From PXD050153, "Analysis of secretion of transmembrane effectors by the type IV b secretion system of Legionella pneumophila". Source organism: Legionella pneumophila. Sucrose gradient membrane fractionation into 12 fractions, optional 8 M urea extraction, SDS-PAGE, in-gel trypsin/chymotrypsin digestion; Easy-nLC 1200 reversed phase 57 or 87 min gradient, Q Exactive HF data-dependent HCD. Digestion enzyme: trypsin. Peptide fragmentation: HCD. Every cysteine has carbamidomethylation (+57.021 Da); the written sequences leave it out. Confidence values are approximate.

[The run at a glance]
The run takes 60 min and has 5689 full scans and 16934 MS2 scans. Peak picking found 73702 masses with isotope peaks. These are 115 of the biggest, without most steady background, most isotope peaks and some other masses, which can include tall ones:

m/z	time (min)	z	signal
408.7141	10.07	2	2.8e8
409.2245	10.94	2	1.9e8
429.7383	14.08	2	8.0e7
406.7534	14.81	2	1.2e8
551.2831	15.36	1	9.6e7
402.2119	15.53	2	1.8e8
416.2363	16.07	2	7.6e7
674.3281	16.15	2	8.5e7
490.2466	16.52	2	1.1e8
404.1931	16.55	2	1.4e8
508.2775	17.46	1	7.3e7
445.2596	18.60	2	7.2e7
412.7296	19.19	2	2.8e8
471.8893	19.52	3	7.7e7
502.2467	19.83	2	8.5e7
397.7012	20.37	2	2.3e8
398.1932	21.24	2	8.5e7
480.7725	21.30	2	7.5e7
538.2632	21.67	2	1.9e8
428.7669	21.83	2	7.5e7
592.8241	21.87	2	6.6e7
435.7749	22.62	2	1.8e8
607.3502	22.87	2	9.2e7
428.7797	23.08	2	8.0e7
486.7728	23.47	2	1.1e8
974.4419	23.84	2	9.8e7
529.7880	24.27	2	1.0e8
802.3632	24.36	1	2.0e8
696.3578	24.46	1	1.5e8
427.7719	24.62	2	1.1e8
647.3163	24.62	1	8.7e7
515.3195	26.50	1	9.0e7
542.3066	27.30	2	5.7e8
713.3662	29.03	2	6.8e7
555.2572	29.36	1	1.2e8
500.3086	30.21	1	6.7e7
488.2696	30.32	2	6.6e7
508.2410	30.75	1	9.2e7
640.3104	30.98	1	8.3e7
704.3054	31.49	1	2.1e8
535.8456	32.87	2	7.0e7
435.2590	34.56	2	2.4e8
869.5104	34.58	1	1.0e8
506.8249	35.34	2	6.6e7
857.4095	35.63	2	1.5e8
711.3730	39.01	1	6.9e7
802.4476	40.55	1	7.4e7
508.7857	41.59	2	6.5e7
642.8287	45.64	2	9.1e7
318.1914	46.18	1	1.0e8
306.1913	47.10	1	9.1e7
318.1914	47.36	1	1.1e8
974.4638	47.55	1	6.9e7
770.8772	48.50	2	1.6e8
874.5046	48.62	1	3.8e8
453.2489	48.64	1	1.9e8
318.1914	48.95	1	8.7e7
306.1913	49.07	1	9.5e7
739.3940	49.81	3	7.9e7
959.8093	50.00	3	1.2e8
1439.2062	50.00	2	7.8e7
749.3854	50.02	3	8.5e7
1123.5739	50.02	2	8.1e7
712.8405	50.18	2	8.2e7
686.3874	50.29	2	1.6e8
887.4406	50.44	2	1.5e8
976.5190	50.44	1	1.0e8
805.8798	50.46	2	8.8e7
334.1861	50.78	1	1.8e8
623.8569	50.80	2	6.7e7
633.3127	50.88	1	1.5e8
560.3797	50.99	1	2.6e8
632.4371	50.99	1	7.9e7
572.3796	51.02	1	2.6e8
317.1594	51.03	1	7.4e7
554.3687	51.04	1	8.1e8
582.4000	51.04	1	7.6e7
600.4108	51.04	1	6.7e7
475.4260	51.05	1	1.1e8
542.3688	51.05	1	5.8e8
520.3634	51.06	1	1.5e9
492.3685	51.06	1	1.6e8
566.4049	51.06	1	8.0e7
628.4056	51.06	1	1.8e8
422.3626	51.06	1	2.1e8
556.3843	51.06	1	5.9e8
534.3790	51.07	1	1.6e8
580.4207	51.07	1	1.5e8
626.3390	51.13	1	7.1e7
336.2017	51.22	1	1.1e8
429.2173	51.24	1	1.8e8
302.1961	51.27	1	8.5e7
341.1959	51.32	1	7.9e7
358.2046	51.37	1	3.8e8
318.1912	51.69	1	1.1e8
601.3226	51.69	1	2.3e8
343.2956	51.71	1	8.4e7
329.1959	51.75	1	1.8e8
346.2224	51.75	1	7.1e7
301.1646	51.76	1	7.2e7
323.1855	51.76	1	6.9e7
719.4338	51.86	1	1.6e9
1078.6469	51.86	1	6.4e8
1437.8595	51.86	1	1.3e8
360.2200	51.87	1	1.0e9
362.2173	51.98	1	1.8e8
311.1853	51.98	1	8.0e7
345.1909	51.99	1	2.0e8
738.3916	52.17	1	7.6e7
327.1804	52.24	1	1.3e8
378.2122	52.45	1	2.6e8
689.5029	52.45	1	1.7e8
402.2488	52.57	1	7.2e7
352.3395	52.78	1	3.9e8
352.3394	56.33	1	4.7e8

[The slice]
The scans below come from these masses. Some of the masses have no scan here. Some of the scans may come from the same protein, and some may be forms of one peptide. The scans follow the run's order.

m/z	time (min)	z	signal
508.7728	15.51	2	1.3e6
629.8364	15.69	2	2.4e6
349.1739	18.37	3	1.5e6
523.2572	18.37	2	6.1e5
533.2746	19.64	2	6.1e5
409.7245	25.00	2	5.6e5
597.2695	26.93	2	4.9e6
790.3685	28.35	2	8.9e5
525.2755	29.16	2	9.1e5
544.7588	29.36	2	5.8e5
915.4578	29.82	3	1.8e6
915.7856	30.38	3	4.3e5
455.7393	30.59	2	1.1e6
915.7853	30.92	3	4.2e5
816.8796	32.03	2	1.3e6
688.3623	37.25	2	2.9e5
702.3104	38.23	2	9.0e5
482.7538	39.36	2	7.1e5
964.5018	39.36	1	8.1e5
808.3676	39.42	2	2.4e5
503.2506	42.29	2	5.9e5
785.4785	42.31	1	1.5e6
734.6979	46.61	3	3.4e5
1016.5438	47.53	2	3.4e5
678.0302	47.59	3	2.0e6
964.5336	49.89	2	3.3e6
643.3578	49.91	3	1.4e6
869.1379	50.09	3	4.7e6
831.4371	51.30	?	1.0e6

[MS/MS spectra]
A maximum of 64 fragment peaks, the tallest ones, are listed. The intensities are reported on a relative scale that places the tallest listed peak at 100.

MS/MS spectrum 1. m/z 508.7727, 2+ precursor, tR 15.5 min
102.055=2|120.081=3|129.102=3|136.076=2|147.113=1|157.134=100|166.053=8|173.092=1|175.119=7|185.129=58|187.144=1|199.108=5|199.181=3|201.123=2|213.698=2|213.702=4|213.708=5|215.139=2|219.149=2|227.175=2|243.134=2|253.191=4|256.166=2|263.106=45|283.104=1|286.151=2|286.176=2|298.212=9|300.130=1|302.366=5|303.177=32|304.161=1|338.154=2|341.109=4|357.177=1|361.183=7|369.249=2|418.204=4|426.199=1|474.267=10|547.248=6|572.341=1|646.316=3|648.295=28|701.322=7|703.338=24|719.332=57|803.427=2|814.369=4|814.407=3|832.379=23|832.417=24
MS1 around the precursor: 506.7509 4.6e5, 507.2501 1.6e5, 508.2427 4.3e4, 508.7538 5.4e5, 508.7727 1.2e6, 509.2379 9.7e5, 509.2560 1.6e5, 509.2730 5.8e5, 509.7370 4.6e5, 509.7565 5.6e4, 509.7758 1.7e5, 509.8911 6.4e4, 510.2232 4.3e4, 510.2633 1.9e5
Ions assigned: 175.119 is y(1) +R, 303.177 is y(2) +Q, 418.204 is y(3) +D, 547.248 is y(4) +E, 648.295 is y(5) +T, 719.332 is y(6) +A, 832.417 is y(7) +I, 185.129 is b(2) +AL, 298.212 is b(3) +I, 369.249 is b(4) +A, 286.151 is y(2)-NH3, 701.322 is y(6)-H2O, 814.407 is y(7)-H2O, 157.134 is a(2), 173.092 is AT internal, 199.181 is LI-CO internal, 227.175 is LI internal, 286.176 is IAT internal, 102.055 is E immonium
Likeliest peptide: ALIATEDQR [0.99]
From: Penicillin-binding protein 1A (JBJ86_05290, A0AAN5T091)

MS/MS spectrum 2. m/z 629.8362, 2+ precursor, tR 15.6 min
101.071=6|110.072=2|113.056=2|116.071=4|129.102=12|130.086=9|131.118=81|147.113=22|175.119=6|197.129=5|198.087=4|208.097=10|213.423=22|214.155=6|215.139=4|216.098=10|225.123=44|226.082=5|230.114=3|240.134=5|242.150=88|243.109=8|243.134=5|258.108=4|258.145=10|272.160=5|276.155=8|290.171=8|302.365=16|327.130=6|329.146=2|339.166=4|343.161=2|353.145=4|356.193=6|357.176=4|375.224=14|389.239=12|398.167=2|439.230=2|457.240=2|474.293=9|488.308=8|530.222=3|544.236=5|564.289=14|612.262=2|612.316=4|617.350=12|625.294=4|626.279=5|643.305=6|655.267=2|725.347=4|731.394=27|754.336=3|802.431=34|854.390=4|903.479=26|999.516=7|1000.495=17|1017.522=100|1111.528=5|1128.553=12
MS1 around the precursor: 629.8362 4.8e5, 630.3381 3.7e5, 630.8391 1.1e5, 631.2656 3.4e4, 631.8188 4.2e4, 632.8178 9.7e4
Ions assigned: 147.113 is y(1) +K, 290.171 is y(2) +E[+14.0157], 389.239 is y(3) +V, 488.308 is y(4) +V, 617.350 is y(5) +E, 731.394 is y(6) +N, 802.431 is y(7) +A, 903.479 is y(8) +T, 1017.522 is y(9) +N, 242.150 is b(2) +LQ, 356.193 is b(3) +N, 457.240 is b(4) +T, 129.102 is y(1)-H2O, 130.086 is y(1)-NH3, 272.160 is y(2)-H2O, 999.516 is y(9)-H2O, 1000.495 is y(9)-NH3, 1128.553 is y(10)-NH3, 564.289 is y(10)-H2O++, 225.123 is b(2)-NH3, 339.166 is b(3)-NH3, 439.230 is b(4)-H2O, 625.294 is b(6)-NH3, 754.336 is b(7)-NH3, 214.155 is a(2), 198.087 is NT-H2O internal, 215.139 is VE[+14.0157]-CO internal, 216.098 is NT internal, 243.109 is QN internal, 243.134 is VE[+14.0157] internal, 343.161 is NEV internal, 101.071 is Q immonium
Likeliest peptide: LQNTANEVVE[+14.0157]K [0.75] or LQNTANE[+14.0157]VVEK [0.10] or none of these [0.15]
From: Penicillin-binding protein 1A (JBJ86_05290, A0AAN5T091)

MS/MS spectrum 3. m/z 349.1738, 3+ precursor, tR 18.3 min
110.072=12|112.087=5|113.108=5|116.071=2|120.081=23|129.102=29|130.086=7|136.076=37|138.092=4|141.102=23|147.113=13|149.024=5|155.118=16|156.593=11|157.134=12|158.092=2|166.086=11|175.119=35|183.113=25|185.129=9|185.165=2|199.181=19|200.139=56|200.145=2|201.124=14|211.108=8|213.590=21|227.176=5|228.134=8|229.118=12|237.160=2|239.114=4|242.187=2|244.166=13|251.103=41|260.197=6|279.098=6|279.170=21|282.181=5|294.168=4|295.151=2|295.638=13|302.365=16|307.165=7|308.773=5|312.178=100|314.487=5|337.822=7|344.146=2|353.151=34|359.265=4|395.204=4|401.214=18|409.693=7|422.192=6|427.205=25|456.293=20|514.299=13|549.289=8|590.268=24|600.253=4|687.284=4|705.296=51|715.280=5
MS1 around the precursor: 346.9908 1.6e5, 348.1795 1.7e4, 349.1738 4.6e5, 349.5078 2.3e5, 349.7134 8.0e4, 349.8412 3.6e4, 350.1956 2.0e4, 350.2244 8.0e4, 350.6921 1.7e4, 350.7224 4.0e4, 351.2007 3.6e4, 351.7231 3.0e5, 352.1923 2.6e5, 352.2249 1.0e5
Ions assigned: 175.119 is y(1) +R, 312.178 is y(2) +H, 156.593 is y(2)++, 427.205 is y(3) +D, 590.268 is y(4) +Y, 295.638 is y(4)++, 705.296 is y(5) +D, 353.151 is y(5)++, 409.693 is y(6)++ +I, 228.134 is b(2) +NL, 158.092 is y(1)-NH3, 294.168 is y(2)-H2O, 295.151 is y(2)-NH3, 687.284 is y(5)-H2O, 344.146 is y(5)-H2O++, 211.108 is b(2)-NH3, 200.139 is a(2), 199.181 is LI-CO internal, 201.124 is ID-CO internal, 227.176 is LI internal, 229.118 is ID internal, 251.103 is DY-CO internal, 279.098 is DY internal, 110.072 is H immonium, 112.087 is R-NH3 immonium, 136.076 is Y immonium
Likeliest peptide: NLIDYDHR [0.99]
From: Penicillin-binding protein 1A (JBJ86_05290, A0AAN5T091)

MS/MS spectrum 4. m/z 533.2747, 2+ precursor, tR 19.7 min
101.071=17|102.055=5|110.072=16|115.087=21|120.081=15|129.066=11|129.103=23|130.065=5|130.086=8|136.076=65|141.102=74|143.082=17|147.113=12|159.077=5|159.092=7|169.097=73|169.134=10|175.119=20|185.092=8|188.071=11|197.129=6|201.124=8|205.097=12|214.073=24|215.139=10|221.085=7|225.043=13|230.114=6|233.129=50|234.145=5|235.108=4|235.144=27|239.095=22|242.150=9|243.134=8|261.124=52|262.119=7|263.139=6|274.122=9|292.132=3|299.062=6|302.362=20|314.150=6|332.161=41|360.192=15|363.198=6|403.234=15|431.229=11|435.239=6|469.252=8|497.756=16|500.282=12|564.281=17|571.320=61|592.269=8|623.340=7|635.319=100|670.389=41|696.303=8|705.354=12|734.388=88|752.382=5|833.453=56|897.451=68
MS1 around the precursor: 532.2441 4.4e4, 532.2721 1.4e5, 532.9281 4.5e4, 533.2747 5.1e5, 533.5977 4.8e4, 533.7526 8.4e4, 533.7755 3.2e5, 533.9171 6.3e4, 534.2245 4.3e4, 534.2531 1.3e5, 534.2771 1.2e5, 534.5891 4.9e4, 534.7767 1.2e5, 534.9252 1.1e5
Ions assigned: 175.119 is y(1) +R, 435.239 is y(3) +M[+15.9949]I, 564.281 is y(4) +E, 635.319 is y(5) +A, 734.388 is y(6) +V, 897.451 is y(7) +Y, 497.756 is y(8)++ +P, 169.097 is b(2) +AP, 332.161 is b(3) +Y, 431.229 is b(4) +V, 500.282 is y(4)-CH4SO, 571.320 is y(5)-CH4SO, 670.389 is y(6)-CH4SO, 833.453 is y(7)-CH4SO, 314.150 is b(3)-H2O, 141.102 is a(2), 403.234 is a(4), 233.129 is PY-CO internal, 235.144 is YV-CO internal, 261.124 is PY internal, 263.139 is YV internal, 360.192 is PYV internal, 102.055 is E immonium, 136.076 is Y immonium
Likeliest peptide: APYVAEM[+15.9949]IR [0.99]
From: Penicillin-binding protein 1A (JBJ86_05290, A0AAN5T091)

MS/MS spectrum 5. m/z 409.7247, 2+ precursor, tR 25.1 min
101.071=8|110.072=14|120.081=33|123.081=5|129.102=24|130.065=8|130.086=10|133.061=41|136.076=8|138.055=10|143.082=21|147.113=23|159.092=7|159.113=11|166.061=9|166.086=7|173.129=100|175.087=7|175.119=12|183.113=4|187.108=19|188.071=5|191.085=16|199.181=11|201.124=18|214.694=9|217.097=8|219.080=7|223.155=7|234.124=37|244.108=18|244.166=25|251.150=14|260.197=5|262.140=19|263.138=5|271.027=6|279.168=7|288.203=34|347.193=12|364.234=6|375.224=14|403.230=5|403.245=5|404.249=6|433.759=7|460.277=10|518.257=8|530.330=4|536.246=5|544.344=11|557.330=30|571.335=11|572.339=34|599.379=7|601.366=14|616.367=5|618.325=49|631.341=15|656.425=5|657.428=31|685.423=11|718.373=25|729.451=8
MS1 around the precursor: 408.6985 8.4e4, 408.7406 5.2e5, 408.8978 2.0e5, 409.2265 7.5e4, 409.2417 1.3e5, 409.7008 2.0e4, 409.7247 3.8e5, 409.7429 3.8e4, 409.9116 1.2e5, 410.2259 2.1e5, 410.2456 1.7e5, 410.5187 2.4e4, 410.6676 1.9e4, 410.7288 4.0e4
Ions assigned: 147.113 is y(1) +K, 262.140 is y(2) +D, 375.224 is y(3) +L, 618.325 is y(5) +GW, 201.124 is b(2) +TV, 129.102 is y(1)-H2O, 130.086 is y(1)-NH3, 183.113 is b(2)-H2O, 173.129 is a(2), 159.092 is W immonium
Likeliest peptide: TVGWLDK [0.90]
From: H(+)/Cl(-) exchange transporter ClcA (C3928_08730, A0A2S6EYB8)

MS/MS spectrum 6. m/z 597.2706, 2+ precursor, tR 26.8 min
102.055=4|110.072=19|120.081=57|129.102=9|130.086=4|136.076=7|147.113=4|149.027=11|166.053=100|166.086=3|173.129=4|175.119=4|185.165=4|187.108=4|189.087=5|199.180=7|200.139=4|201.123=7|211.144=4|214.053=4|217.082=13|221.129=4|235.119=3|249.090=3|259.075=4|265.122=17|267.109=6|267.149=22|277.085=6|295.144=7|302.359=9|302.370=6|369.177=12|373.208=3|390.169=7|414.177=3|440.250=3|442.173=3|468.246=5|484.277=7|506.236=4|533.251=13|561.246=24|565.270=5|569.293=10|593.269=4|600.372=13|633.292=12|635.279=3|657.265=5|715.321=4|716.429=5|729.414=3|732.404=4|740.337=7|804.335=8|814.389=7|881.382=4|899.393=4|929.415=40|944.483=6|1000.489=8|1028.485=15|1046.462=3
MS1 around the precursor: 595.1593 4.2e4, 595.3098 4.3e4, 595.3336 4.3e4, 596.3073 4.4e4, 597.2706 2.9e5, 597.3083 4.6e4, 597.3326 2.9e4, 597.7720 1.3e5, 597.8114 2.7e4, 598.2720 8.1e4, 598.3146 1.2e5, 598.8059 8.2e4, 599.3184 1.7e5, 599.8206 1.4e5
Ions assigned: 166.053 is y(1) +M[+15.9949], 265.122 is y(2) +V, 633.292 is y(6), 899.393 is y(8) +EH, 1046.462 is y(9) +F, 295.144 is b(2) +FF, 561.246 is b(4) +EH, 715.321 is b(6) +PG, 814.389 is b(7) +V, 929.415 is b(8) +D, 1028.485 is b(9) +V, 201.123 is y(2)-CH4SO, 569.293 is y(6)-CH4SO, 881.382 is y(8)-H2O, 267.149 is a(2), 533.251 is a(4), 1000.489 is a(9), 565.270 is parent-CH4SO++, 235.119 is HP internal, 267.109 is EH internal, 369.177 is PGVD internal, 414.177 is FEH internal, 468.246 is PGVDV internal, 102.055 is E immonium, 110.072 is H immonium, 120.081 is F immonium
Likeliest peptide: FFEHPGVDVM[+15.9949] [0.99]
From: Penicillin-binding protein 1A (JBJ86_05290, A0AAN5T091)

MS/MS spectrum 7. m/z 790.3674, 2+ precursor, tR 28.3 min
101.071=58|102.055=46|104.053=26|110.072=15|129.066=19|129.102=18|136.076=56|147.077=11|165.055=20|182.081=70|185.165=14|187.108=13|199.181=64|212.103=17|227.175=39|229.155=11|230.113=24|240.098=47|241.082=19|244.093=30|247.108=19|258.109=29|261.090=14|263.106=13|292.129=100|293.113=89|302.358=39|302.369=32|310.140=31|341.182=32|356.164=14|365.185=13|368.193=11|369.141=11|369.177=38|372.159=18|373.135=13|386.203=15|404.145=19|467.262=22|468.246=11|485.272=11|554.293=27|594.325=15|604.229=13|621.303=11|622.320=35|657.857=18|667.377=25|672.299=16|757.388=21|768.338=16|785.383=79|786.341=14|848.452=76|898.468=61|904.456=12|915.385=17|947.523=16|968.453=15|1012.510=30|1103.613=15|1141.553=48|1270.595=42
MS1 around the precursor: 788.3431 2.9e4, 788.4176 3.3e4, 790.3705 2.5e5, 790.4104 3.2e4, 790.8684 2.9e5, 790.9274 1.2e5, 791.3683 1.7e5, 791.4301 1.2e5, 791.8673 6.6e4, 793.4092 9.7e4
Ions assigned: 182.081 is y(1) +Y, 310.140 is y(2) +Q, 227.175 is b(2) +LL, 622.320 is b(5) +EEH, 785.383 is b(6) +Y, 898.468 is b(7) +I, 1012.510 is b(8) +N, 1141.553 is b(9) +E, 1270.595 is b(10) +E, 292.129 is y(2)-H2O, 293.113 is y(2)-NH3, 199.181 is a(2), 594.325 is a(5), 757.388 is a(6), 373.135 is NEE internal, 101.071 is Q immonium, 102.055 is E immonium, 110.072 is H immonium, 136.076 is Y immonium
Likeliest peptide: LLEEHYINEEQY [0.99]
From: Penicillin-binding protein 1A (JBJ86_05290, A0AAN5T091)

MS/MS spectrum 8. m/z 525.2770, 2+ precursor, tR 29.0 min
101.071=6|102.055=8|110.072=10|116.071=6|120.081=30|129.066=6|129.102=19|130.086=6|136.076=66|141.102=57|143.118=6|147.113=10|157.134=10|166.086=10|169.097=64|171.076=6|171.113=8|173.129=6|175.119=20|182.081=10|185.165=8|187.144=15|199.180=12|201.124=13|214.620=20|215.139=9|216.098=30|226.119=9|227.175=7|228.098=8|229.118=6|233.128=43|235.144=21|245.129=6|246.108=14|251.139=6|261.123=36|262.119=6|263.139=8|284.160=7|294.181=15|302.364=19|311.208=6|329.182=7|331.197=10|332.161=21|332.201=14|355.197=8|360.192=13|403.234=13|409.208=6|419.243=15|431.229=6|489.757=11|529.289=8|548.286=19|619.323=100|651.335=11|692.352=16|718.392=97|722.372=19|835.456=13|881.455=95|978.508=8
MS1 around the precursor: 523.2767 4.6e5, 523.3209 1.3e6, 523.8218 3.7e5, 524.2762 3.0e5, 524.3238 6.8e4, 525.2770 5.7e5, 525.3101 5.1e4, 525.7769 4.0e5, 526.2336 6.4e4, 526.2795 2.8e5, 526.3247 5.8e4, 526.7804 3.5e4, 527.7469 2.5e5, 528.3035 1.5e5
Relative to scan 4, this peptide measures about 16.00 Da lighter. The peaks in common include that scan's b(2), b(3), b(4) and y(1). Shifted by that mass: scan 4's y(3) to 419.243, y(4) to 548.286, y(5) to 619.323, y(6) to 718.392, y(7) to 881.455.
Ions assigned: 175.119 is y(1) +R, 419.243 is y(3) +MI, 548.286 is y(4) +E, 619.323 is y(5) +A, 718.392 is y(6) +V, 881.455 is y(7) +Y, 978.508 is y(8) +P, 489.757 is y(8)++, 169.097 is b(2) +AP, 332.161 is b(3) +Y, 431.229 is b(4) +V, 141.102 is a(2), 403.234 is a(4), 143.118 is VA-CO internal, 171.113 is VA internal, 233.128 is PY-CO internal, 235.144 is YV-CO internal, 261.123 is PY internal, 263.139 is YV internal, 360.192 is PYV internal, 102.055 is E immonium, 136.076 is Y immonium
Likeliest peptide: APYVAEMIR [0.99]
From: Penicillin-binding protein 1A (JBJ86_05290, A0AAN5T091)

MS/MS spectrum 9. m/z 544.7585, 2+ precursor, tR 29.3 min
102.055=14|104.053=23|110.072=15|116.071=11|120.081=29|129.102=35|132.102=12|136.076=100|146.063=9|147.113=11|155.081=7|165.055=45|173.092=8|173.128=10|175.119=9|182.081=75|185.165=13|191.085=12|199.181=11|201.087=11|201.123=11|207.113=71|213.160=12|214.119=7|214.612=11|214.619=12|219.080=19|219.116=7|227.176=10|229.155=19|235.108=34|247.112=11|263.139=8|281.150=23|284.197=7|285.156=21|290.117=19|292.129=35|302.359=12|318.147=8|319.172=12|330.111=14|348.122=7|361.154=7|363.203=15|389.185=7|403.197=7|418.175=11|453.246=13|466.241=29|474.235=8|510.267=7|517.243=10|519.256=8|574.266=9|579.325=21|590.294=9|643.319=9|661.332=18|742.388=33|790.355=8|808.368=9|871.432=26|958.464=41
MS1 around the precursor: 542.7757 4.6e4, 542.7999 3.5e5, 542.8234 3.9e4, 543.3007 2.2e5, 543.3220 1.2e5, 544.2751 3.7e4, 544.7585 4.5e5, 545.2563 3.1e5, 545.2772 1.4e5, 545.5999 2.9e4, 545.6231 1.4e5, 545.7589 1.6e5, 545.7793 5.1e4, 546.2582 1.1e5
Ions assigned: 182.081 is y(1) +Y, 281.150 is y(2) +V, 235.108 is b(2) +AY, 292.129 is b(3) +G, 519.256 is b(6) +VGA, 590.294 is b(7) +A, 661.332 is b(8) +A, 808.368 is b(9) +M[+15.9949], 263.139 is y(2)-H2O, 643.319 is b(8)-H2O, 790.355 is b(9)-H2O, 207.113 is a(2), 214.119 is GVG internal, 285.156 is GVGA internal, 290.117 is AAM[+15.9949] internal, 318.147 is AM[+15.9949]V internal, 361.154 is AAAM[+15.9949] internal, 389.185 is AAM[+15.9949]V internal, 104.053 is M immonium, 136.076 is Y immonium
Likeliest peptide: AYGVGAAAM[+15.9949]VY [0.99]
From: Penicillin-binding protein 1A (JBJ86_05290, A0AAN5T091)

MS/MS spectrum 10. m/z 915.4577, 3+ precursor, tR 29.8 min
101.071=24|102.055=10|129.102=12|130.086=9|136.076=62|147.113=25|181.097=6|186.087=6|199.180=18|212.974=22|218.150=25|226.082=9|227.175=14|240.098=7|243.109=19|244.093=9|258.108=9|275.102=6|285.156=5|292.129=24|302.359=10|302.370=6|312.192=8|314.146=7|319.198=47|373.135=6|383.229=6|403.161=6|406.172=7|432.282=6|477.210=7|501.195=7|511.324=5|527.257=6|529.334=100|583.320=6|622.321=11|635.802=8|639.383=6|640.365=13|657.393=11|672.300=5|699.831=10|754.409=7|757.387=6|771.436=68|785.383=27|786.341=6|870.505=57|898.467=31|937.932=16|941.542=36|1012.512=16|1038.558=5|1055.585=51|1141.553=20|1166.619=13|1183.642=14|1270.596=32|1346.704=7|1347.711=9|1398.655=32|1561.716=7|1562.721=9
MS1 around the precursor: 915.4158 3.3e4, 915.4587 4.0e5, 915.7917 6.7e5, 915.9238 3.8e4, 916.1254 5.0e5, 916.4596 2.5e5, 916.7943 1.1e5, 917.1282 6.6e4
Relative to scan 7, this peptide measures about 1164.63 Da heavier. Shared peaks include that scan's b(2), b(5), b(6), b(7), b(8), b(9) and b(10). Moved by the same mass: that scan's y(1) to 1346.704 (y(12) here).
Ions assigned: 147.113 is y(1) +K, 218.150 is y(2) +A, 319.198 is y(3) +T, 432.282 is y(4) +I, 529.334 is y(5) +P, 657.393 is y(6) +Q, 771.436 is y(7) +N, 870.505 is y(8) +V, 941.542 is y(9) +A, 1055.585 is y(10) +N, 1183.642 is y(11) +Q, 1346.704 is y(12) +Y, 227.175 is b(2) +LL, 622.321 is b(5) +EEH, 785.383 is b(6) +Y, 898.467 is b(7) +I, 1012.512 is b(8) +N, 1141.553 is b(9) +E, 1270.596 is b(10) +E, 635.802 is b(10)++, 1398.655 is b(11) +Q, 699.831 is b(11)++, 1561.716 is b(12) +Y, 937.932 is b(15)++ +QNA, 129.102 is y(1)-H2O, 130.086 is y(1)-NH3, 511.324 is y(5)-H2O, 639.383 is y(6)-H2O, 640.365 is y(6)-NH3, 754.409 is y(7)-NH3, 1038.558 is y(10)-NH3, 1166.619 is y(11)-NH3, 583.320 is y(11)-H2O++, 199.180 is a(2), 757.387 is a(6), 186.087 is NA internal, 226.082 is NE-H2O internal, 240.098 is EQ-H2O internal, 243.109 is QN internal, 244.093 is NE internal, 258.108 is EQ internal, 285.156 is NAV internal, 292.129 is QY internal, 312.192 is PIT internal, 314.146 is QNA internal, 373.135 is NEE internal, 383.229 is PITA internal, 406.172 is YQN internal, 477.210 is YQNA internal, 501.195 is NEEQ internal, 101.071 is Q immonium, 102.055 is E immonium, 136.076 is Y immonium, 1347.711 is y(12) isotope, 1562.721 is b(12) isotope
Likeliest peptide: LLEEHYINEEQYQNAVNQPITAK [0.99]
From: Penicillin-binding protein 1A (JBJ86_05290, A0AAN5T091)

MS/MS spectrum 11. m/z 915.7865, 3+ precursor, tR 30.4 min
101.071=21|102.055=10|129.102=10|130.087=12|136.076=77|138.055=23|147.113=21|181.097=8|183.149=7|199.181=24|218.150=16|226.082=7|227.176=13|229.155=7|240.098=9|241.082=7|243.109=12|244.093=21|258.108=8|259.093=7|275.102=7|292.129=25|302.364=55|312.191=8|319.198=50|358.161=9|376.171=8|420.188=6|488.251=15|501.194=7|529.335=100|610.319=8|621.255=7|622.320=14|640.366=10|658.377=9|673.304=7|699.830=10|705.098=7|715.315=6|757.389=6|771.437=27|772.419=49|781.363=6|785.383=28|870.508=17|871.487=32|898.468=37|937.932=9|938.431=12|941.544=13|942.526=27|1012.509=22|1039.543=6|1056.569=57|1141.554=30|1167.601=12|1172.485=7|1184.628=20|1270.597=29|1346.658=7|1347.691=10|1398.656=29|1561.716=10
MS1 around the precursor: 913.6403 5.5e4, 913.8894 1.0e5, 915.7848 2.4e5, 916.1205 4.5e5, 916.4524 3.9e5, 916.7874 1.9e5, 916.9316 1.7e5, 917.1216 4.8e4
Relative to scan 10, the neutral mass is about 0.99 Da heavier. Recurring here: that scan's b(11), b(11)++, b(12), b(15)++, y(1), y(2), y(3) and y(5). Shifted by that mass: scan 10's y(6) to 658.377, y(7) to 772.419, y(8) to 871.487, y(9) to 942.526, y(10) to 1056.569.
Ions assigned: 147.113 is y(1) +K, 218.150 is y(2) +A, 319.198 is y(3) +T, 529.335 is y(5) +PI, 658.377 is y(6) +Q[+0.9840], 772.419 is y(7) +N, 871.487 is y(8) +V, 942.526 is y(9) +A, 1056.569 is y(10) +N, 1184.628 is y(11) +Q, 1347.691 is y(12) +Y, 227.176 is b(2) +LL, 622.320 is b(5) +EEH, 785.383 is b(6) +Y, 898.468 is b(7) +I, 1012.509 is b(8) +N, 1141.554 is b(9) +E, 1270.597 is b(10) +E, 1398.656 is b(11) +Q, 699.830 is b(11)++, 1561.716 is b(12) +Y, 781.363 is b(12)++, 937.932 is b(15)++ +QNA, 129.102 is y(1)-H2O, 130.087 is y(1)-NH3, 640.366 is y(6)-H2O, 1039.543 is y(10)-NH3, 1167.601 is y(11)-NH3, 199.181 is a(2), 757.389 is a(6), 226.082 is NE-H2O internal, 240.098 is EQ-H2O internal, 241.082 is EE-H2O internal, 243.109 is QN internal, 244.093 is NE internal, 258.108 is EQ internal, 259.093 is EE internal, 292.129 is QY internal, 312.191 is PIT internal, 420.188 is QYQ internal, 501.194 is NEEQ internal, 101.071 is Q immonium, 102.055 is E immonium, 136.076 is Y immonium, 938.431 is b(15)++ isotope
Likeliest peptide: LLEEHYINEEQYQNAVNQ[+0.9840]PITAK [0.95]
From: Penicillin-binding protein 1A (JBJ86_05290, A0AAN5T091)

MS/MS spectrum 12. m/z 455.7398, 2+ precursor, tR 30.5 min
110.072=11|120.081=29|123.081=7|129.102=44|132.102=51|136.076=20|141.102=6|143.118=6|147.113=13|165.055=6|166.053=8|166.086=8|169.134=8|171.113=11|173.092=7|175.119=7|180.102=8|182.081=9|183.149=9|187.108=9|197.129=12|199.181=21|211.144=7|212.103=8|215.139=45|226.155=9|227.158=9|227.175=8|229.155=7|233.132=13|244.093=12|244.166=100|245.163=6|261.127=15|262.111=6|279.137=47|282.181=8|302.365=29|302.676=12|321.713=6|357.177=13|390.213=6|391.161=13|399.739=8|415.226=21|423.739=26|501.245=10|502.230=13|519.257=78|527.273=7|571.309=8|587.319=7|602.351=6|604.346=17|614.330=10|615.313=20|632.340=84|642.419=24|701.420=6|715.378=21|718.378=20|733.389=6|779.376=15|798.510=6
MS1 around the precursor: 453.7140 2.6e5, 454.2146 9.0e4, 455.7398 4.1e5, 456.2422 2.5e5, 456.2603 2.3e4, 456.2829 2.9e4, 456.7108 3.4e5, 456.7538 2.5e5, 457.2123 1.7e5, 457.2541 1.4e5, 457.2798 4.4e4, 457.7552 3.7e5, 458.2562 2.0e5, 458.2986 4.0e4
Ions assigned: 132.102 is y(1) +L, 279.137 is y(2) +M[+15.9949], 390.213 is b(3) +KFN, 519.257 is b(4) +E, 632.340 is b(5) +I, 779.376 is b(6) +M[+15.9949], 215.139 is y(2)-CH4SO, 261.127 is y(2)-H2O, 571.309 is y(5)-CH4SO, 718.378 is y(6)-CH4SO, 501.245 is b(4)-H2O, 502.230 is b(4)-NH3, 614.330 is b(5)-H2O, 615.313 is b(5)-NH3, 715.378 is b(6)-CH4SO, 604.346 is a(5), 423.739 is parent-CH4SO++, 357.177 is NEI internal, 391.161 is FNE internal, 120.081 is F immonium
Likeliest peptide: KFNEIM[+15.9949]L [0.98]
From: Penicillin-binding protein 1A (JBJ86_05290, A0AAN5T091)

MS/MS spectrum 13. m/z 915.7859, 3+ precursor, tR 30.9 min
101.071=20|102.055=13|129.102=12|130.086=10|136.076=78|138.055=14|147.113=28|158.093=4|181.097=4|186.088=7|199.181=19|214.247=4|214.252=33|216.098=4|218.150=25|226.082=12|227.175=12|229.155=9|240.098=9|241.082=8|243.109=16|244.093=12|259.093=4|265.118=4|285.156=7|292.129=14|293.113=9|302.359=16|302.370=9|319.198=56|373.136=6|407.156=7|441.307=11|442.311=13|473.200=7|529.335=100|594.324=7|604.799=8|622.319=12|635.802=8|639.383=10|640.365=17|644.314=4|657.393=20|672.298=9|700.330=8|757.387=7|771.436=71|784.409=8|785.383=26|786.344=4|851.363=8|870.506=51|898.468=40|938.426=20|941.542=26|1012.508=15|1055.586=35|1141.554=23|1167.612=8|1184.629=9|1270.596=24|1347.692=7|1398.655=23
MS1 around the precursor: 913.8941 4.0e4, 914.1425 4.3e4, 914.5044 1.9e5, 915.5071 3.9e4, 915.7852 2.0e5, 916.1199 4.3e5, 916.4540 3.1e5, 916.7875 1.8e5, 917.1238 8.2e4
The same precursor as scan 11. A modification may sit on another residue here, which would move the fragments between the two sites. The peaks in common include scan 11's b(10), b(11), y(1), y(2), y(3), y(5), y(11) and y(12).
Ions assigned: 147.113 is y(1) +K, 218.150 is y(2) +A, 319.198 is y(3) +T, 529.335 is y(5) +PI, 657.393 is y(6) +Q, 771.436 is y(7) +N, 870.506 is y(8) +V, 941.542 is y(9) +A, 1055.586 is y(10) +N, 1184.629 is y(11) +Q[+0.9840], 1347.692 is y(12) +Y, 227.175 is b(2) +LL, 622.319 is b(5) +EEH, 785.383 is b(6) +Y, 898.468 is b(7) +I, 1012.508 is b(8) +N, 1141.554 is b(9) +E, 1270.596 is b(10) +E, 635.802 is b(10)++, 1398.655 is b(11) +Q, 938.426 is b(15)++, 129.102 is y(1)-H2O, 130.086 is y(1)-NH3, 639.383 is y(6)-H2O, 640.365 is y(6)-NH3, 1167.612 is y(11)-NH3, 199.181 is a(2), 594.324 is a(5), 757.387 is a(6), 158.093 is NA-CO internal, 186.088 is NA internal, 216.098 is NE-CO internal, 226.082 is NE-H2O internal, 241.082 is EE-H2O internal, 243.109 is NQ internal, 244.093 is NE internal, 259.093 is EE internal, 265.118 is YQ[+0.9840]-CO internal, 285.156 is NAV internal, 292.129 is QY internal, 293.113 is YQ[+0.9840] internal, 373.136 is NEE internal, 407.156 is YQ[+0.9840]N internal, 101.071 is Q immonium, 102.055 is E immonium, 136.076 is Y immonium
Likeliest peptide: LLEEHYINEEQYQ[+0.9840]NAVNQPITAK [0.98]
From: Penicillin-binding protein 1A (JBJ86_05290, A0AAN5T091)

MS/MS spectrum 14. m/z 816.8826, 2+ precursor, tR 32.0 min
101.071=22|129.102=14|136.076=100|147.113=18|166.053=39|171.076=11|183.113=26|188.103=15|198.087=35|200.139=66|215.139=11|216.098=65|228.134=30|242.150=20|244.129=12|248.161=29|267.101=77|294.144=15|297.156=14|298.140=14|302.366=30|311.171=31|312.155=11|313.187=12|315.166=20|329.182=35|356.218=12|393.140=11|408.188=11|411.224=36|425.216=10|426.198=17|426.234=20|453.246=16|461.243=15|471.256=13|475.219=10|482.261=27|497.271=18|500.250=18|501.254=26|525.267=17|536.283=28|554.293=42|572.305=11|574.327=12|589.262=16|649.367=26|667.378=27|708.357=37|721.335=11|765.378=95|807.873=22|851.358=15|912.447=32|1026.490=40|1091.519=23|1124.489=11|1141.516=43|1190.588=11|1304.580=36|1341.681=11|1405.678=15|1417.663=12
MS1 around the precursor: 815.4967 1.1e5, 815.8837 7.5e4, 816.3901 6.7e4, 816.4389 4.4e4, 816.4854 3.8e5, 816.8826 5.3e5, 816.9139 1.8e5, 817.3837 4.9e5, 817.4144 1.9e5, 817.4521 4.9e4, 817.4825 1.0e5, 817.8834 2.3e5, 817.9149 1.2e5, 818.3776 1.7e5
Ions assigned: 147.113 is y(1) +K, 248.161 is y(2) +T, 411.224 is y(3) +Y, 482.261 is y(4) +A, 708.357 is y(6) +PE, 765.378 is y(7) +G, 912.447 is y(8) +F, 1026.490 is y(9) +N, 1141.516 is y(10) +D, 1304.580 is y(11) +Y, 1417.663 is y(12) +L, 216.098 is b(2) +QS, 329.182 is b(3) +L, 129.102 is y(1)-H2O, 1124.489 is y(10)-NH3, 198.087 is b(2)-H2O, 311.171 is b(3)-H2O, 312.155 is b(3)-NH3, 475.219 is b(4)-NH3, 589.262 is b(5)-H2O, 851.358 is b(7)-NH3, 101.071 is a(1), 188.103 is a(2), 807.873 is parent-H2O++, 298.140 is PEA internal, 393.140 is YDN internal, 136.076 is Y immonium
Likeliest peptide: QSLYDNFGPEAYTK [0.99]
From: Penicillin-binding protein 1A (JBJ86_05290, A0AAN5T091)

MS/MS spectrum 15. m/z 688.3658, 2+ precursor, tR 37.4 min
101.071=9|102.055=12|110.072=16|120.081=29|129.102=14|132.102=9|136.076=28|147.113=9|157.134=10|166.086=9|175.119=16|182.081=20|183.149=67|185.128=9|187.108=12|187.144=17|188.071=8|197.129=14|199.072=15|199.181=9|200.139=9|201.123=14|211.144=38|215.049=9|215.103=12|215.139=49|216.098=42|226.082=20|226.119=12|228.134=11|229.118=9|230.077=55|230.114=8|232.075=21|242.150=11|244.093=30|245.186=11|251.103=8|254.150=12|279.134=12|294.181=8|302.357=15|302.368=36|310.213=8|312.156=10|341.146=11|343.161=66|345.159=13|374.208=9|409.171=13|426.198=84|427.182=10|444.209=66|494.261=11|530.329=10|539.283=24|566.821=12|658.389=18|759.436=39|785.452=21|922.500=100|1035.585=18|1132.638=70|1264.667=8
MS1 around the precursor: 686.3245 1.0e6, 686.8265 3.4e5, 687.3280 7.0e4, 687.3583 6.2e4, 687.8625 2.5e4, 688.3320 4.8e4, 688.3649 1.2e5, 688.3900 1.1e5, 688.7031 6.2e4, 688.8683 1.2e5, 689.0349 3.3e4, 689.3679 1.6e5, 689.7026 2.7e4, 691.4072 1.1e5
Ions assigned: 175.119 is y(1) +R, 530.329 is y(4) +LLE, 658.389 is y(5) +Q, 759.436 is y(6) +T, 922.500 is y(7) +Y, 1035.585 is y(8) +I, 1132.638 is y(9) +P, 566.821 is y(9)++, 244.093 is b(2) +NE, 341.146 is b(3) +P, 226.082 is b(2)-H2O, 216.098 is a(2), 374.208 is PIY internal, 101.071 is Q immonium, 102.055 is E immonium, 136.076 is Y immonium
Likeliest peptide: NEPIYTQLLER [0.99]
From: H(+)/Cl(-) exchange transporter ClcA (C3928_08730, A0A2S6EYB8)

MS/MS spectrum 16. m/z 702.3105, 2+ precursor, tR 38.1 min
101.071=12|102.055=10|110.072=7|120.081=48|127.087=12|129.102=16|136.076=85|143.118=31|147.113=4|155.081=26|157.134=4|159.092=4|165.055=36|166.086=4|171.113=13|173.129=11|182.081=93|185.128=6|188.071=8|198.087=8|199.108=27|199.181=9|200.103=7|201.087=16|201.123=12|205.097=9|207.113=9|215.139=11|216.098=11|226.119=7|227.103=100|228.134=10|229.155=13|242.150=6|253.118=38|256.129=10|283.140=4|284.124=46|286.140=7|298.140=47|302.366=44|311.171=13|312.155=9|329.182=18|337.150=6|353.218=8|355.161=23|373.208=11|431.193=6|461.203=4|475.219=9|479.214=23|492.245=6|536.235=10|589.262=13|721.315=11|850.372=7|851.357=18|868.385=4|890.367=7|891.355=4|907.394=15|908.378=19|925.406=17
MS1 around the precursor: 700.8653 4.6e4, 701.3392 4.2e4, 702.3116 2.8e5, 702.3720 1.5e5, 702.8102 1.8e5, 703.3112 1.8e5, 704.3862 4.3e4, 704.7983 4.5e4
Relative to scan 14, this peptide measures about 229.14 Da lighter. Recurring here: scan 14's b(2) and b(3). Moved by the same mass: scan 14's y(3) to 182.081 (y(1) here), y(4) to 253.118 (y(2) here), y(6) to 479.214 (y(4) here), y(7) to 536.235 (y(5) here).
Ions assigned: 182.081 is y(1) +Y, 253.118 is y(2) +A, 479.214 is y(4) +PE, 536.235 is y(5) +G, 216.098 is b(2) +QS, 329.182 is b(3) +L, 492.245 is b(4) +Y, 721.315 is b(6) +DN, 868.385 is b(7) +F, 925.406 is b(8) +G, 461.203 is y(4)-H2O, 198.087 is b(2)-H2O, 311.171 is b(3)-H2O, 312.155 is b(3)-NH3, 475.219 is b(4)-NH3, 589.262 is b(5)-H2O, 850.372 is b(7)-H2O, 851.357 is b(7)-NH3, 907.394 is b(8)-H2O, 908.378 is b(8)-NH3, 101.071 is a(1), 127.087 is GP-CO internal, 155.081 is GP internal, 173.129 is SL-CO internal, 199.108 is PE-CO internal, 201.087 is EA internal, 201.123 is SL internal, 205.097 is FG internal, 227.103 is PE internal, 284.124 is GPE internal, 298.140 is PEA internal, 355.161 is GPEA internal, 431.193 is FGPE internal, 102.055 is E immonium, 120.081 is F immonium, 136.076 is Y immonium
Likeliest peptide: QSLYDNFGPEAY [0.99]
From: Penicillin-binding protein 1A (JBJ86_05290, A0AAN5T091)

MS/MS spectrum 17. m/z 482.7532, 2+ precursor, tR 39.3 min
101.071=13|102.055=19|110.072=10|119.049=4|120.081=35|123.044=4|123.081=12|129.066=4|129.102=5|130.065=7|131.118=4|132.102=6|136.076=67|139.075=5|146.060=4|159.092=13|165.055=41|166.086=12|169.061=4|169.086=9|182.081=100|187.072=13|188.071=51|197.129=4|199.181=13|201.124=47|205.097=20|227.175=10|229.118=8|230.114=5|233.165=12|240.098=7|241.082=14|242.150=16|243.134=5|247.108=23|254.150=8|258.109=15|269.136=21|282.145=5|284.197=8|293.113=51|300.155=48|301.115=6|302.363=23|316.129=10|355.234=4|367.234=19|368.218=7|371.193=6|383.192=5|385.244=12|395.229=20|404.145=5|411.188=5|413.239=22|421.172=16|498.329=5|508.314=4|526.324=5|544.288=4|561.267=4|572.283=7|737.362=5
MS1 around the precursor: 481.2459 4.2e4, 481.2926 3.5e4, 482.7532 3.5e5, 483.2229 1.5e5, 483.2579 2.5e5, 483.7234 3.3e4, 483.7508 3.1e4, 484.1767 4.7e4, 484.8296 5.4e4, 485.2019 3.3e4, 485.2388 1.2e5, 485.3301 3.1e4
Ions assigned: 182.081 is y(1) +Y, 187.072 is b(2) +EG, 300.155 is b(3) +L, 413.239 is b(4) +L, 526.324 is b(5) +I, 293.113 is y(2)-H2O, 421.172 is y(3)-H2O, 169.061 is b(2)-H2O, 282.145 is b(3)-H2O, 395.229 is b(4)-H2O, 508.314 is b(5)-H2O, 102.055 is a(1), 385.244 is a(4), 498.329 is a(5), 284.197 is GLL internal, 355.234 is LIQ internal, 371.193 is IQE internal, 101.071 is Q immonium, 136.076 is Y immonium
Likeliest peptide: EGLLIQEY [0.98]
From: Penicillin-binding protein 1A (JBJ86_05290, A0AAN5T091)

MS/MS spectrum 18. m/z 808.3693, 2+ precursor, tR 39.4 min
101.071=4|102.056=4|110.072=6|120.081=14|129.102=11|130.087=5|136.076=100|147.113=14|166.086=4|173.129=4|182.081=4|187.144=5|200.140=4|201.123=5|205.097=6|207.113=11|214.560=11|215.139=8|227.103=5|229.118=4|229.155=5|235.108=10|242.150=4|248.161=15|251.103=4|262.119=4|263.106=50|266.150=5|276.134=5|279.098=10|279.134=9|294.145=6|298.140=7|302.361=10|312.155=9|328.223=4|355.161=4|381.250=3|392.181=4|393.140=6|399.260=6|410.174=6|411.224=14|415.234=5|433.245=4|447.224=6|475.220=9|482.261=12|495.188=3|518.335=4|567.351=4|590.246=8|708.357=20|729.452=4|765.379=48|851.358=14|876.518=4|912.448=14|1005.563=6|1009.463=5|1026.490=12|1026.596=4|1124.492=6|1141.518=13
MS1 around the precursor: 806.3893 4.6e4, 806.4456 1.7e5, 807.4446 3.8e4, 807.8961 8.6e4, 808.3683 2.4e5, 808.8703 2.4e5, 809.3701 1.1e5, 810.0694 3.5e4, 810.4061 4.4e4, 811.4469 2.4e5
Relative to scan 14, the neutral mass is about 17.03 Da lighter. Shared peaks include that scan's y(2), y(3), y(4), y(6), y(7), y(8), y(9) and y(10). Shifted by that mass: scan 14's b(3) to 312.155.
Ions assigned: 147.113 is y(1) +K, 248.161 is y(2) +T, 411.224 is y(3) +Y, 482.261 is y(4) +A, 708.357 is y(6) +PE, 765.379 is y(7) +G, 912.448 is y(8) +F, 1026.490 is y(9) +N, 1141.518 is y(10) +D, 312.155 is b(3) +[-17.0265]-QSL, 475.220 is b(4) +Y, 590.246 is b(5) +D, 851.358 is b(7) +NF, 129.102 is y(1)-H2O, 130.087 is y(1)-NH3, 1009.463 is y(9)-NH3, 1124.492 is y(10)-NH3, 294.145 is b(3)-H2O, 447.224 is a(4), 173.129 is SL-CO internal, 201.123 is SL internal, 205.097 is FG internal, 207.113 is AY-CO internal, 227.103 is PE internal, 235.108 is AY internal, 251.103 is YD-CO internal, 262.119 is NF internal, 279.098 is YD internal, 298.140 is PEA internal, 355.161 is GPEA internal, 392.181 is LYD internal, 393.140 is YDN internal, 101.071 is Q immonium, 102.056 is E immonium, 120.081 is F immonium, 136.076 is Y immonium
Likeliest peptide: [-17.0265]-QSLYDNFGPEAYTK [0.99]
From: Penicillin-binding protein 1A (JBJ86_05290, A0AAN5T091)

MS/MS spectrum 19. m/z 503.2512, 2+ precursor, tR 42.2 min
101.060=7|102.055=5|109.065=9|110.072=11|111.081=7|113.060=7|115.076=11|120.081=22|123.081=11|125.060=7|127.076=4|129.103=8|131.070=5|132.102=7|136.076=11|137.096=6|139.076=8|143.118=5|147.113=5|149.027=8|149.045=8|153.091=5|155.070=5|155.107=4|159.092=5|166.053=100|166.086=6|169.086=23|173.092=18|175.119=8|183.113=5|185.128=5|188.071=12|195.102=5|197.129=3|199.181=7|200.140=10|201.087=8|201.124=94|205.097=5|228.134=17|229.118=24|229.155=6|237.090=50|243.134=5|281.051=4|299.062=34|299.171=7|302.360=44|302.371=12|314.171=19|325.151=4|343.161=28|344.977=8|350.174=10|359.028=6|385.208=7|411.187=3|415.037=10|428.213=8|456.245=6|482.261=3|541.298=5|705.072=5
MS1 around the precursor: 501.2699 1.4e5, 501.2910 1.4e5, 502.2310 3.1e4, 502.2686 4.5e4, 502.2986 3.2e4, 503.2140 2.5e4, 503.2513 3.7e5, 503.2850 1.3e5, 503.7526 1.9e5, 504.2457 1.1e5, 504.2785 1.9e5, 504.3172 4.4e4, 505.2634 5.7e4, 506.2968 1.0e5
Ions assigned: 166.053 is y(1) +M[+15.9949], 237.090 is y(2) +A, 350.174 is y(3) +L, 229.118 is b(2) +DL, 343.161 is b(3) +N, 456.245 is b(4) +L, 173.092 is y(2)-CH4SO, 325.151 is b(3)-H2O, 201.124 is a(2), 299.171 is NLA internal, 314.171 is LAE internal, 385.208 is AELA internal, 428.213 is NLAE internal, 102.055 is E immonium
Likeliest peptide: DLNLAELAM[+15.9949] [0.99]
From: Penicillin-binding protein 1A (JBJ86_05290, A0AAN5T091)

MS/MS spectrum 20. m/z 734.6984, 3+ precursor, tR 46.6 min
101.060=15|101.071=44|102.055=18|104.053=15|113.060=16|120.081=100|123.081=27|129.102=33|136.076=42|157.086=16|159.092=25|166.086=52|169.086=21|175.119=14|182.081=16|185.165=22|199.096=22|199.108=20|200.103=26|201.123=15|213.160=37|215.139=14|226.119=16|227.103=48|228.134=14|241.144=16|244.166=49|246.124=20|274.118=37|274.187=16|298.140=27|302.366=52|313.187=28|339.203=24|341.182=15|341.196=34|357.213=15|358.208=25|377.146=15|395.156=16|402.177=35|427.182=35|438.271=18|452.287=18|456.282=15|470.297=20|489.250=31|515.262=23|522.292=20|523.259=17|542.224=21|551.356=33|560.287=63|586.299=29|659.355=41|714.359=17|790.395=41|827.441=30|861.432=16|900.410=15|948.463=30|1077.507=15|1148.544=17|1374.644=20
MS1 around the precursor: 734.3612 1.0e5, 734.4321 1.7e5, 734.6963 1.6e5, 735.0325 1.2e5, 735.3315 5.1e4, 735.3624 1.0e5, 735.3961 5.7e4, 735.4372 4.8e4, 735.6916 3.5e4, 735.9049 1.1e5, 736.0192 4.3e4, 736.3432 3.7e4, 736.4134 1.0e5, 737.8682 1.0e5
Ions assigned: 244.166 is y(2) +PK, 358.208 is y(3) +N, 489.250 is y(4) +M, 560.287 is y(5) +A, 659.355 is y(6) +V, 790.395 is y(7) +M, 861.432 is y(8) +A, 948.463 is y(9) +S, 1077.507 is y(10) +E, 1148.544 is y(11) +A, 1374.644 is y(13) +PE, 274.118 is b(2) +SW, 402.177 is b(3) +Q, 515.262 is b(4) +L, 586.299 is b(5) +A, 714.359 is b(6) +Q, 827.441 is b(7) +I, 129.102 is y(1)-H2O, 341.182 is y(3)-NH3, 246.124 is a(2), 298.140 is PEA internal, 313.187 is QLA internal, 339.203 is QIP internal, 427.182 is PEAE internal, 101.071 is Q immonium, 102.055 is E immonium, 104.053 is M immonium, 159.092 is W immonium
Likeliest peptide: SWQLAQIPEAESAMVAMNPK selected as M+1 [0.99]
From: Penicillin-binding protein 1A (JBJ86_05290, A0AAN5T091)

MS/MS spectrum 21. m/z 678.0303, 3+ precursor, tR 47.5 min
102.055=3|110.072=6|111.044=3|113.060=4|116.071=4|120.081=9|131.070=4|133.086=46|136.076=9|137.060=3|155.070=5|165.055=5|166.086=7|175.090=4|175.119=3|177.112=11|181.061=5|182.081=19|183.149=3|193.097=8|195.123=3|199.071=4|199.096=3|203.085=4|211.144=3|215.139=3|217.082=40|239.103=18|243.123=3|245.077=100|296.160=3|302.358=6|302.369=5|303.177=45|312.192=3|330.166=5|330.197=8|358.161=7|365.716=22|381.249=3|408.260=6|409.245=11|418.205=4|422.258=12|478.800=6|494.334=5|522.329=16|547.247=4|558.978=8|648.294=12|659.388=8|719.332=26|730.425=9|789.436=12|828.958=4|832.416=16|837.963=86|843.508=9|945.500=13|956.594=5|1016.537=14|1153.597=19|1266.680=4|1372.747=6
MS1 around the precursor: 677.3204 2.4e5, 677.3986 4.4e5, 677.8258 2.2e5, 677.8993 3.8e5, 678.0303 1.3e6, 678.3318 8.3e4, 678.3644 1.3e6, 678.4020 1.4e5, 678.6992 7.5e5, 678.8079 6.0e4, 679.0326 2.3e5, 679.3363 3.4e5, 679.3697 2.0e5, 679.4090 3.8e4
Compared with scan 1, the neutral mass is about 1015.54 Da heavier. Recurring here: scan 1's y(1), y(2), y(3), y(4), y(5), y(6) and y(7).
Ions assigned: 175.119 is y(1) +R, 303.177 is y(2) +Q, 418.205 is y(3) +D, 547.247 is y(4) +E, 648.294 is y(5) +T, 719.332 is y(6) +A, 832.416 is y(7) +I, 945.500 is y(8) +L, 1153.597 is y(10) +HA, 1266.680 is y(11) +I, 789.436 is y(14)++ +PTL, 837.963 is y(15)++ +P, 558.978 is y(15)+++, 245.077 is b(2) +DE, 358.161 is b(3) +I, 1016.537 is b(9), 828.958 is y(15)-H2O++, 217.082 is a(2), 330.166 is a(3), 183.149 is IP-CO internal, 211.144 is IP internal, 215.139 is TL internal, 296.160 is PPT internal, 312.192 is PTL internal, 409.245 is IPPT internal, 522.329 is PPTLI internal, 659.388 is PPTLIH internal, 102.055 is E immonium, 110.072 is H immonium
Likeliest peptide: DEIPPTLIHALIATEDQR [0.99]
From: Penicillin-binding protein 1A (JBJ86_05290, A0AAN5T091)

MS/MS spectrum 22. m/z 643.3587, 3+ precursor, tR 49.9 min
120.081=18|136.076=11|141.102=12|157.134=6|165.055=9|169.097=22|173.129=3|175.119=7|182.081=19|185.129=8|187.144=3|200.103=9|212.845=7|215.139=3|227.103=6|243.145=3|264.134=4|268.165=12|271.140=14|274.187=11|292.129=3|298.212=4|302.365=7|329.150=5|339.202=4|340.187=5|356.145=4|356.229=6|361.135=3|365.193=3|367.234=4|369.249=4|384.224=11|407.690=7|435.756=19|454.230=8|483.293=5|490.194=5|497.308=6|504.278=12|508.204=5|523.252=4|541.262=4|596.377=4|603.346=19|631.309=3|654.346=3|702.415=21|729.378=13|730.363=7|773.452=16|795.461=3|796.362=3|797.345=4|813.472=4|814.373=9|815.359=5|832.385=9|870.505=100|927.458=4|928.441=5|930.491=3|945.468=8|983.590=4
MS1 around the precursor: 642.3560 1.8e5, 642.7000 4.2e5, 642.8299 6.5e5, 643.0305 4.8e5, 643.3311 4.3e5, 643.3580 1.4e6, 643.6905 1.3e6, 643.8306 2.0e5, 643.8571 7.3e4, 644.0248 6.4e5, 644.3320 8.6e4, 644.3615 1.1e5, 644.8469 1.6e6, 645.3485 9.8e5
Ions assigned: 175.119 is y(1) +R, 274.187 is y(2) +V, 504.278 is y(4) +TE, 603.346 is y(5) +V, 702.415 is y(6) +V, 773.452 is y(7) +A, 870.505 is y(8) +P, 435.756 is y(8)++, 983.590 is y(9) +I, 292.129 is b(2) +QY, 631.309 is b(5) +PEL, 832.385 is b(7) +NS, 945.468 is b(8) +L, 483.293 is y(9)-H2O++, 814.373 is b(7)-H2O, 815.359 is b(7)-NH3, 927.458 is b(8)-H2O, 928.441 is b(8)-NH3, 264.134 is a(2), 141.102 is PA-CO internal, 169.097 is PA internal, 227.103 is PE internal, 268.165 is PAV internal, 340.187 is PEL internal, 367.234 is PAVV internal, 454.230 is PELN internal, 541.262 is PELNS internal, 654.346 is PELNSL internal, 136.076 is Y immonium
Likeliest peptide: QYPELNSLIPAVVTEVR [0.99]
From: Penicillin-binding protein 1A (JBJ86_05290, A0AAN5T091)

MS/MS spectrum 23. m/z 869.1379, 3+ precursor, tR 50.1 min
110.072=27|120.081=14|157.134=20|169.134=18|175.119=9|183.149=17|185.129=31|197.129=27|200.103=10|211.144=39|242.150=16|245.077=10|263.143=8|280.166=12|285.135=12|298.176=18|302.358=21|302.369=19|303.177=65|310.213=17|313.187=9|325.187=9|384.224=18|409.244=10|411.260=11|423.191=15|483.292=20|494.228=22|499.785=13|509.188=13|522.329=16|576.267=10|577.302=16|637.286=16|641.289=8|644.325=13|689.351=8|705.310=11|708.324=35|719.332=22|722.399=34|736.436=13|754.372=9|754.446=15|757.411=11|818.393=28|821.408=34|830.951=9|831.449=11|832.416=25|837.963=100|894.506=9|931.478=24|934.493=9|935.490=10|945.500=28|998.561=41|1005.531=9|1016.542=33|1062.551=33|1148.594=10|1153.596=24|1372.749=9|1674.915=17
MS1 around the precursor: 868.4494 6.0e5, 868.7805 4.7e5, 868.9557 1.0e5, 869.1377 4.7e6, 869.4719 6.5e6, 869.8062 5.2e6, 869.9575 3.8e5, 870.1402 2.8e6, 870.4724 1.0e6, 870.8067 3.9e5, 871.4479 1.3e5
Compared with scan 21, the neutral mass is about 573.32 Da heavier. Shared peaks include scan 21's y(1), y(2), y(6), y(7), y(8), y(10) and y(15)++. Moved by the same mass: that scan's b(2) to 818.393 (b(7) here), b(3) to 931.478 (b(8) here).
Ions assigned: 175.119 is y(1) +R, 303.177 is y(2) +Q, 719.332 is y(6), 832.416 is y(7) +I, 945.500 is y(8) +L, 1016.542 is y(9) +A, 1153.596 is y(10) +H, 577.302 is y(10)++, 1674.915 is y(15), 837.963 is y(15)++, 894.506 is y(16)++ +I, 1148.594 is y(20)++, 211.144 is b(2) +IP, 310.213 is b(3) +V, 411.260 is b(4) +T, 689.351 is b(6) +YD, 818.393 is b(7) +E, 931.478 is b(8) +I, 830.951 is b(15)++, 183.149 is a(2), 157.134 is AL-CO internal, 169.134 is PV-CO internal, 185.129 is AL internal, 197.129 is PV internal, 245.077 is DE internal, 280.166 is PVT-H2O internal, 298.176 is PVT internal, 409.244 is IPPT internal, 509.188 is TYDE internal, 522.329 is PPTLI internal, 576.267 is PVTYD internal, 705.310 is PVTYDE internal, 110.072 is H immonium, 831.449 is b(15)++ isotope
Likeliest peptide: IPVTYDEIPPTLIHALIATEDQR [0.99]
From: Penicillin-binding protein 1A (JBJ86_05290, A0AAN5T091)

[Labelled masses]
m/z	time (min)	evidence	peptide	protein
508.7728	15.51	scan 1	ALIATEDQR	Penicillin-binding protein 1A (A0AAN5T091)
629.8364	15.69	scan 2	LQNTANEVVE[+14.0157]K (site uncertain)	Penicillin-binding protein 1A (A0AAN5T091)
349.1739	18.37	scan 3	NLIDYDHR	Penicillin-binding protein 1A (A0AAN5T091)
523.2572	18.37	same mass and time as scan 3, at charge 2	NLIDYDHR	Penicillin-binding protein 1A (A0AAN5T091)
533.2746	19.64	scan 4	APYVAEM[+15.9949]IR	Penicillin-binding protein 1A (A0AAN5T091)
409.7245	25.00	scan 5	TVGWLDK	H(+)/Cl(-) exchange transporter ClcA (A0A2S6EYB8)
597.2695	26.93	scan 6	FFEHPGVDVM[+15.9949]	Penicillin-binding protein 1A (A0AAN5T091)
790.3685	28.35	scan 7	LLEEHYINEEQY	Penicillin-binding protein 1A (A0AAN5T091)
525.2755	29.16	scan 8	APYVAEMIR	Penicillin-binding protein 1A (A0AAN5T091)
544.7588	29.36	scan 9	AYGVGAAAM[+15.9949]VY	Penicillin-binding protein 1A (A0AAN5T091)
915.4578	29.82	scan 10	LLEEHYINEEQYQNAVNQPITAK	Penicillin-binding protein 1A (A0AAN5T091)
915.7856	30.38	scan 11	LLEEHYINEEQYQNAVNQ[+0.9840]PITAK	Penicillin-binding protein 1A (A0AAN5T091)
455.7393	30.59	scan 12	KFNEIM[+15.9949]L	Penicillin-binding protein 1A (A0AAN5T091)
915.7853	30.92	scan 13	LLEEHYINEEQYQ[+0.9840]NAVNQPITAK	Penicillin-binding protein 1A (A0AAN5T091)
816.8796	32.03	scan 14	QSLYDNFGPEAYTK	Penicillin-binding protein 1A (A0AAN5T091)
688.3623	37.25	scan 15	NEPIYTQLLER	H(+)/Cl(-) exchange transporter ClcA (A0A2S6EYB8)
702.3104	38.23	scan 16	QSLYDNFGPEAY	Penicillin-binding protein 1A (A0AAN5T091)
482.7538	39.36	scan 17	EGLLIQEY	Penicillin-binding protein 1A (A0AAN5T091)
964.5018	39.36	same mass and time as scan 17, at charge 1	EGLLIQEY	Penicillin-binding protein 1A (A0AAN5T091)
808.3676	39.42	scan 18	[-17.0265]-QSLYDNFGPEAYTK	Penicillin-binding protein 1A (A0AAN5T091)
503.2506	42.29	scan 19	DLNLAELAM[+15.9949]	Penicillin-binding protein 1A (A0AAN5T091)
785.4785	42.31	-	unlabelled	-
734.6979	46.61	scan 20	SWQLAQIPEAESAMVAMNPK selected as M+1	Penicillin-binding protein 1A (A0AAN5T091)
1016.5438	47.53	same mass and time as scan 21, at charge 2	DEIPPTLIHALIATEDQR	Penicillin-binding protein 1A (A0AAN5T091)
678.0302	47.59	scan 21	DEIPPTLIHALIATEDQR	Penicillin-binding protein 1A (A0AAN5T091)
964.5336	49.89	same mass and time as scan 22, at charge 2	QYPELNSLIPAVVTEVR	Penicillin-binding protein 1A (A0AAN5T091)
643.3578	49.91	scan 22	QYPELNSLIPAVVTEVR	Penicillin-binding protein 1A (A0AAN5T091)
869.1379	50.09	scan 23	IPVTYDEIPPTLIHALIATEDQR	Penicillin-binding protein 1A (A0AAN5T091)
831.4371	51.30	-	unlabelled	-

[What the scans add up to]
- Scans 1, 2, 3, 4, 6, 7, 8, 9, 10, 11, 12, 13, 14, 16, 17, 18, 19, 20, 21, 22 and 23: 17 peptides of Penicillin-binding protein 1A (JBJ86_05290, A0AAN5T091). These scans cover residues 58-65, 71-103, 144-150, 177-187, 194-202, 233-255, 265-287, 299-317, 344-360 and 419-438 of its 794 residues.
- Scans 5 and 15: 2 peptides of H(+)/Cl(-) exchange transporter ClcA (C3928_08730, A0A2S6EYB8). These scans cover residues 248-254 and 410-420 of its 427 residues.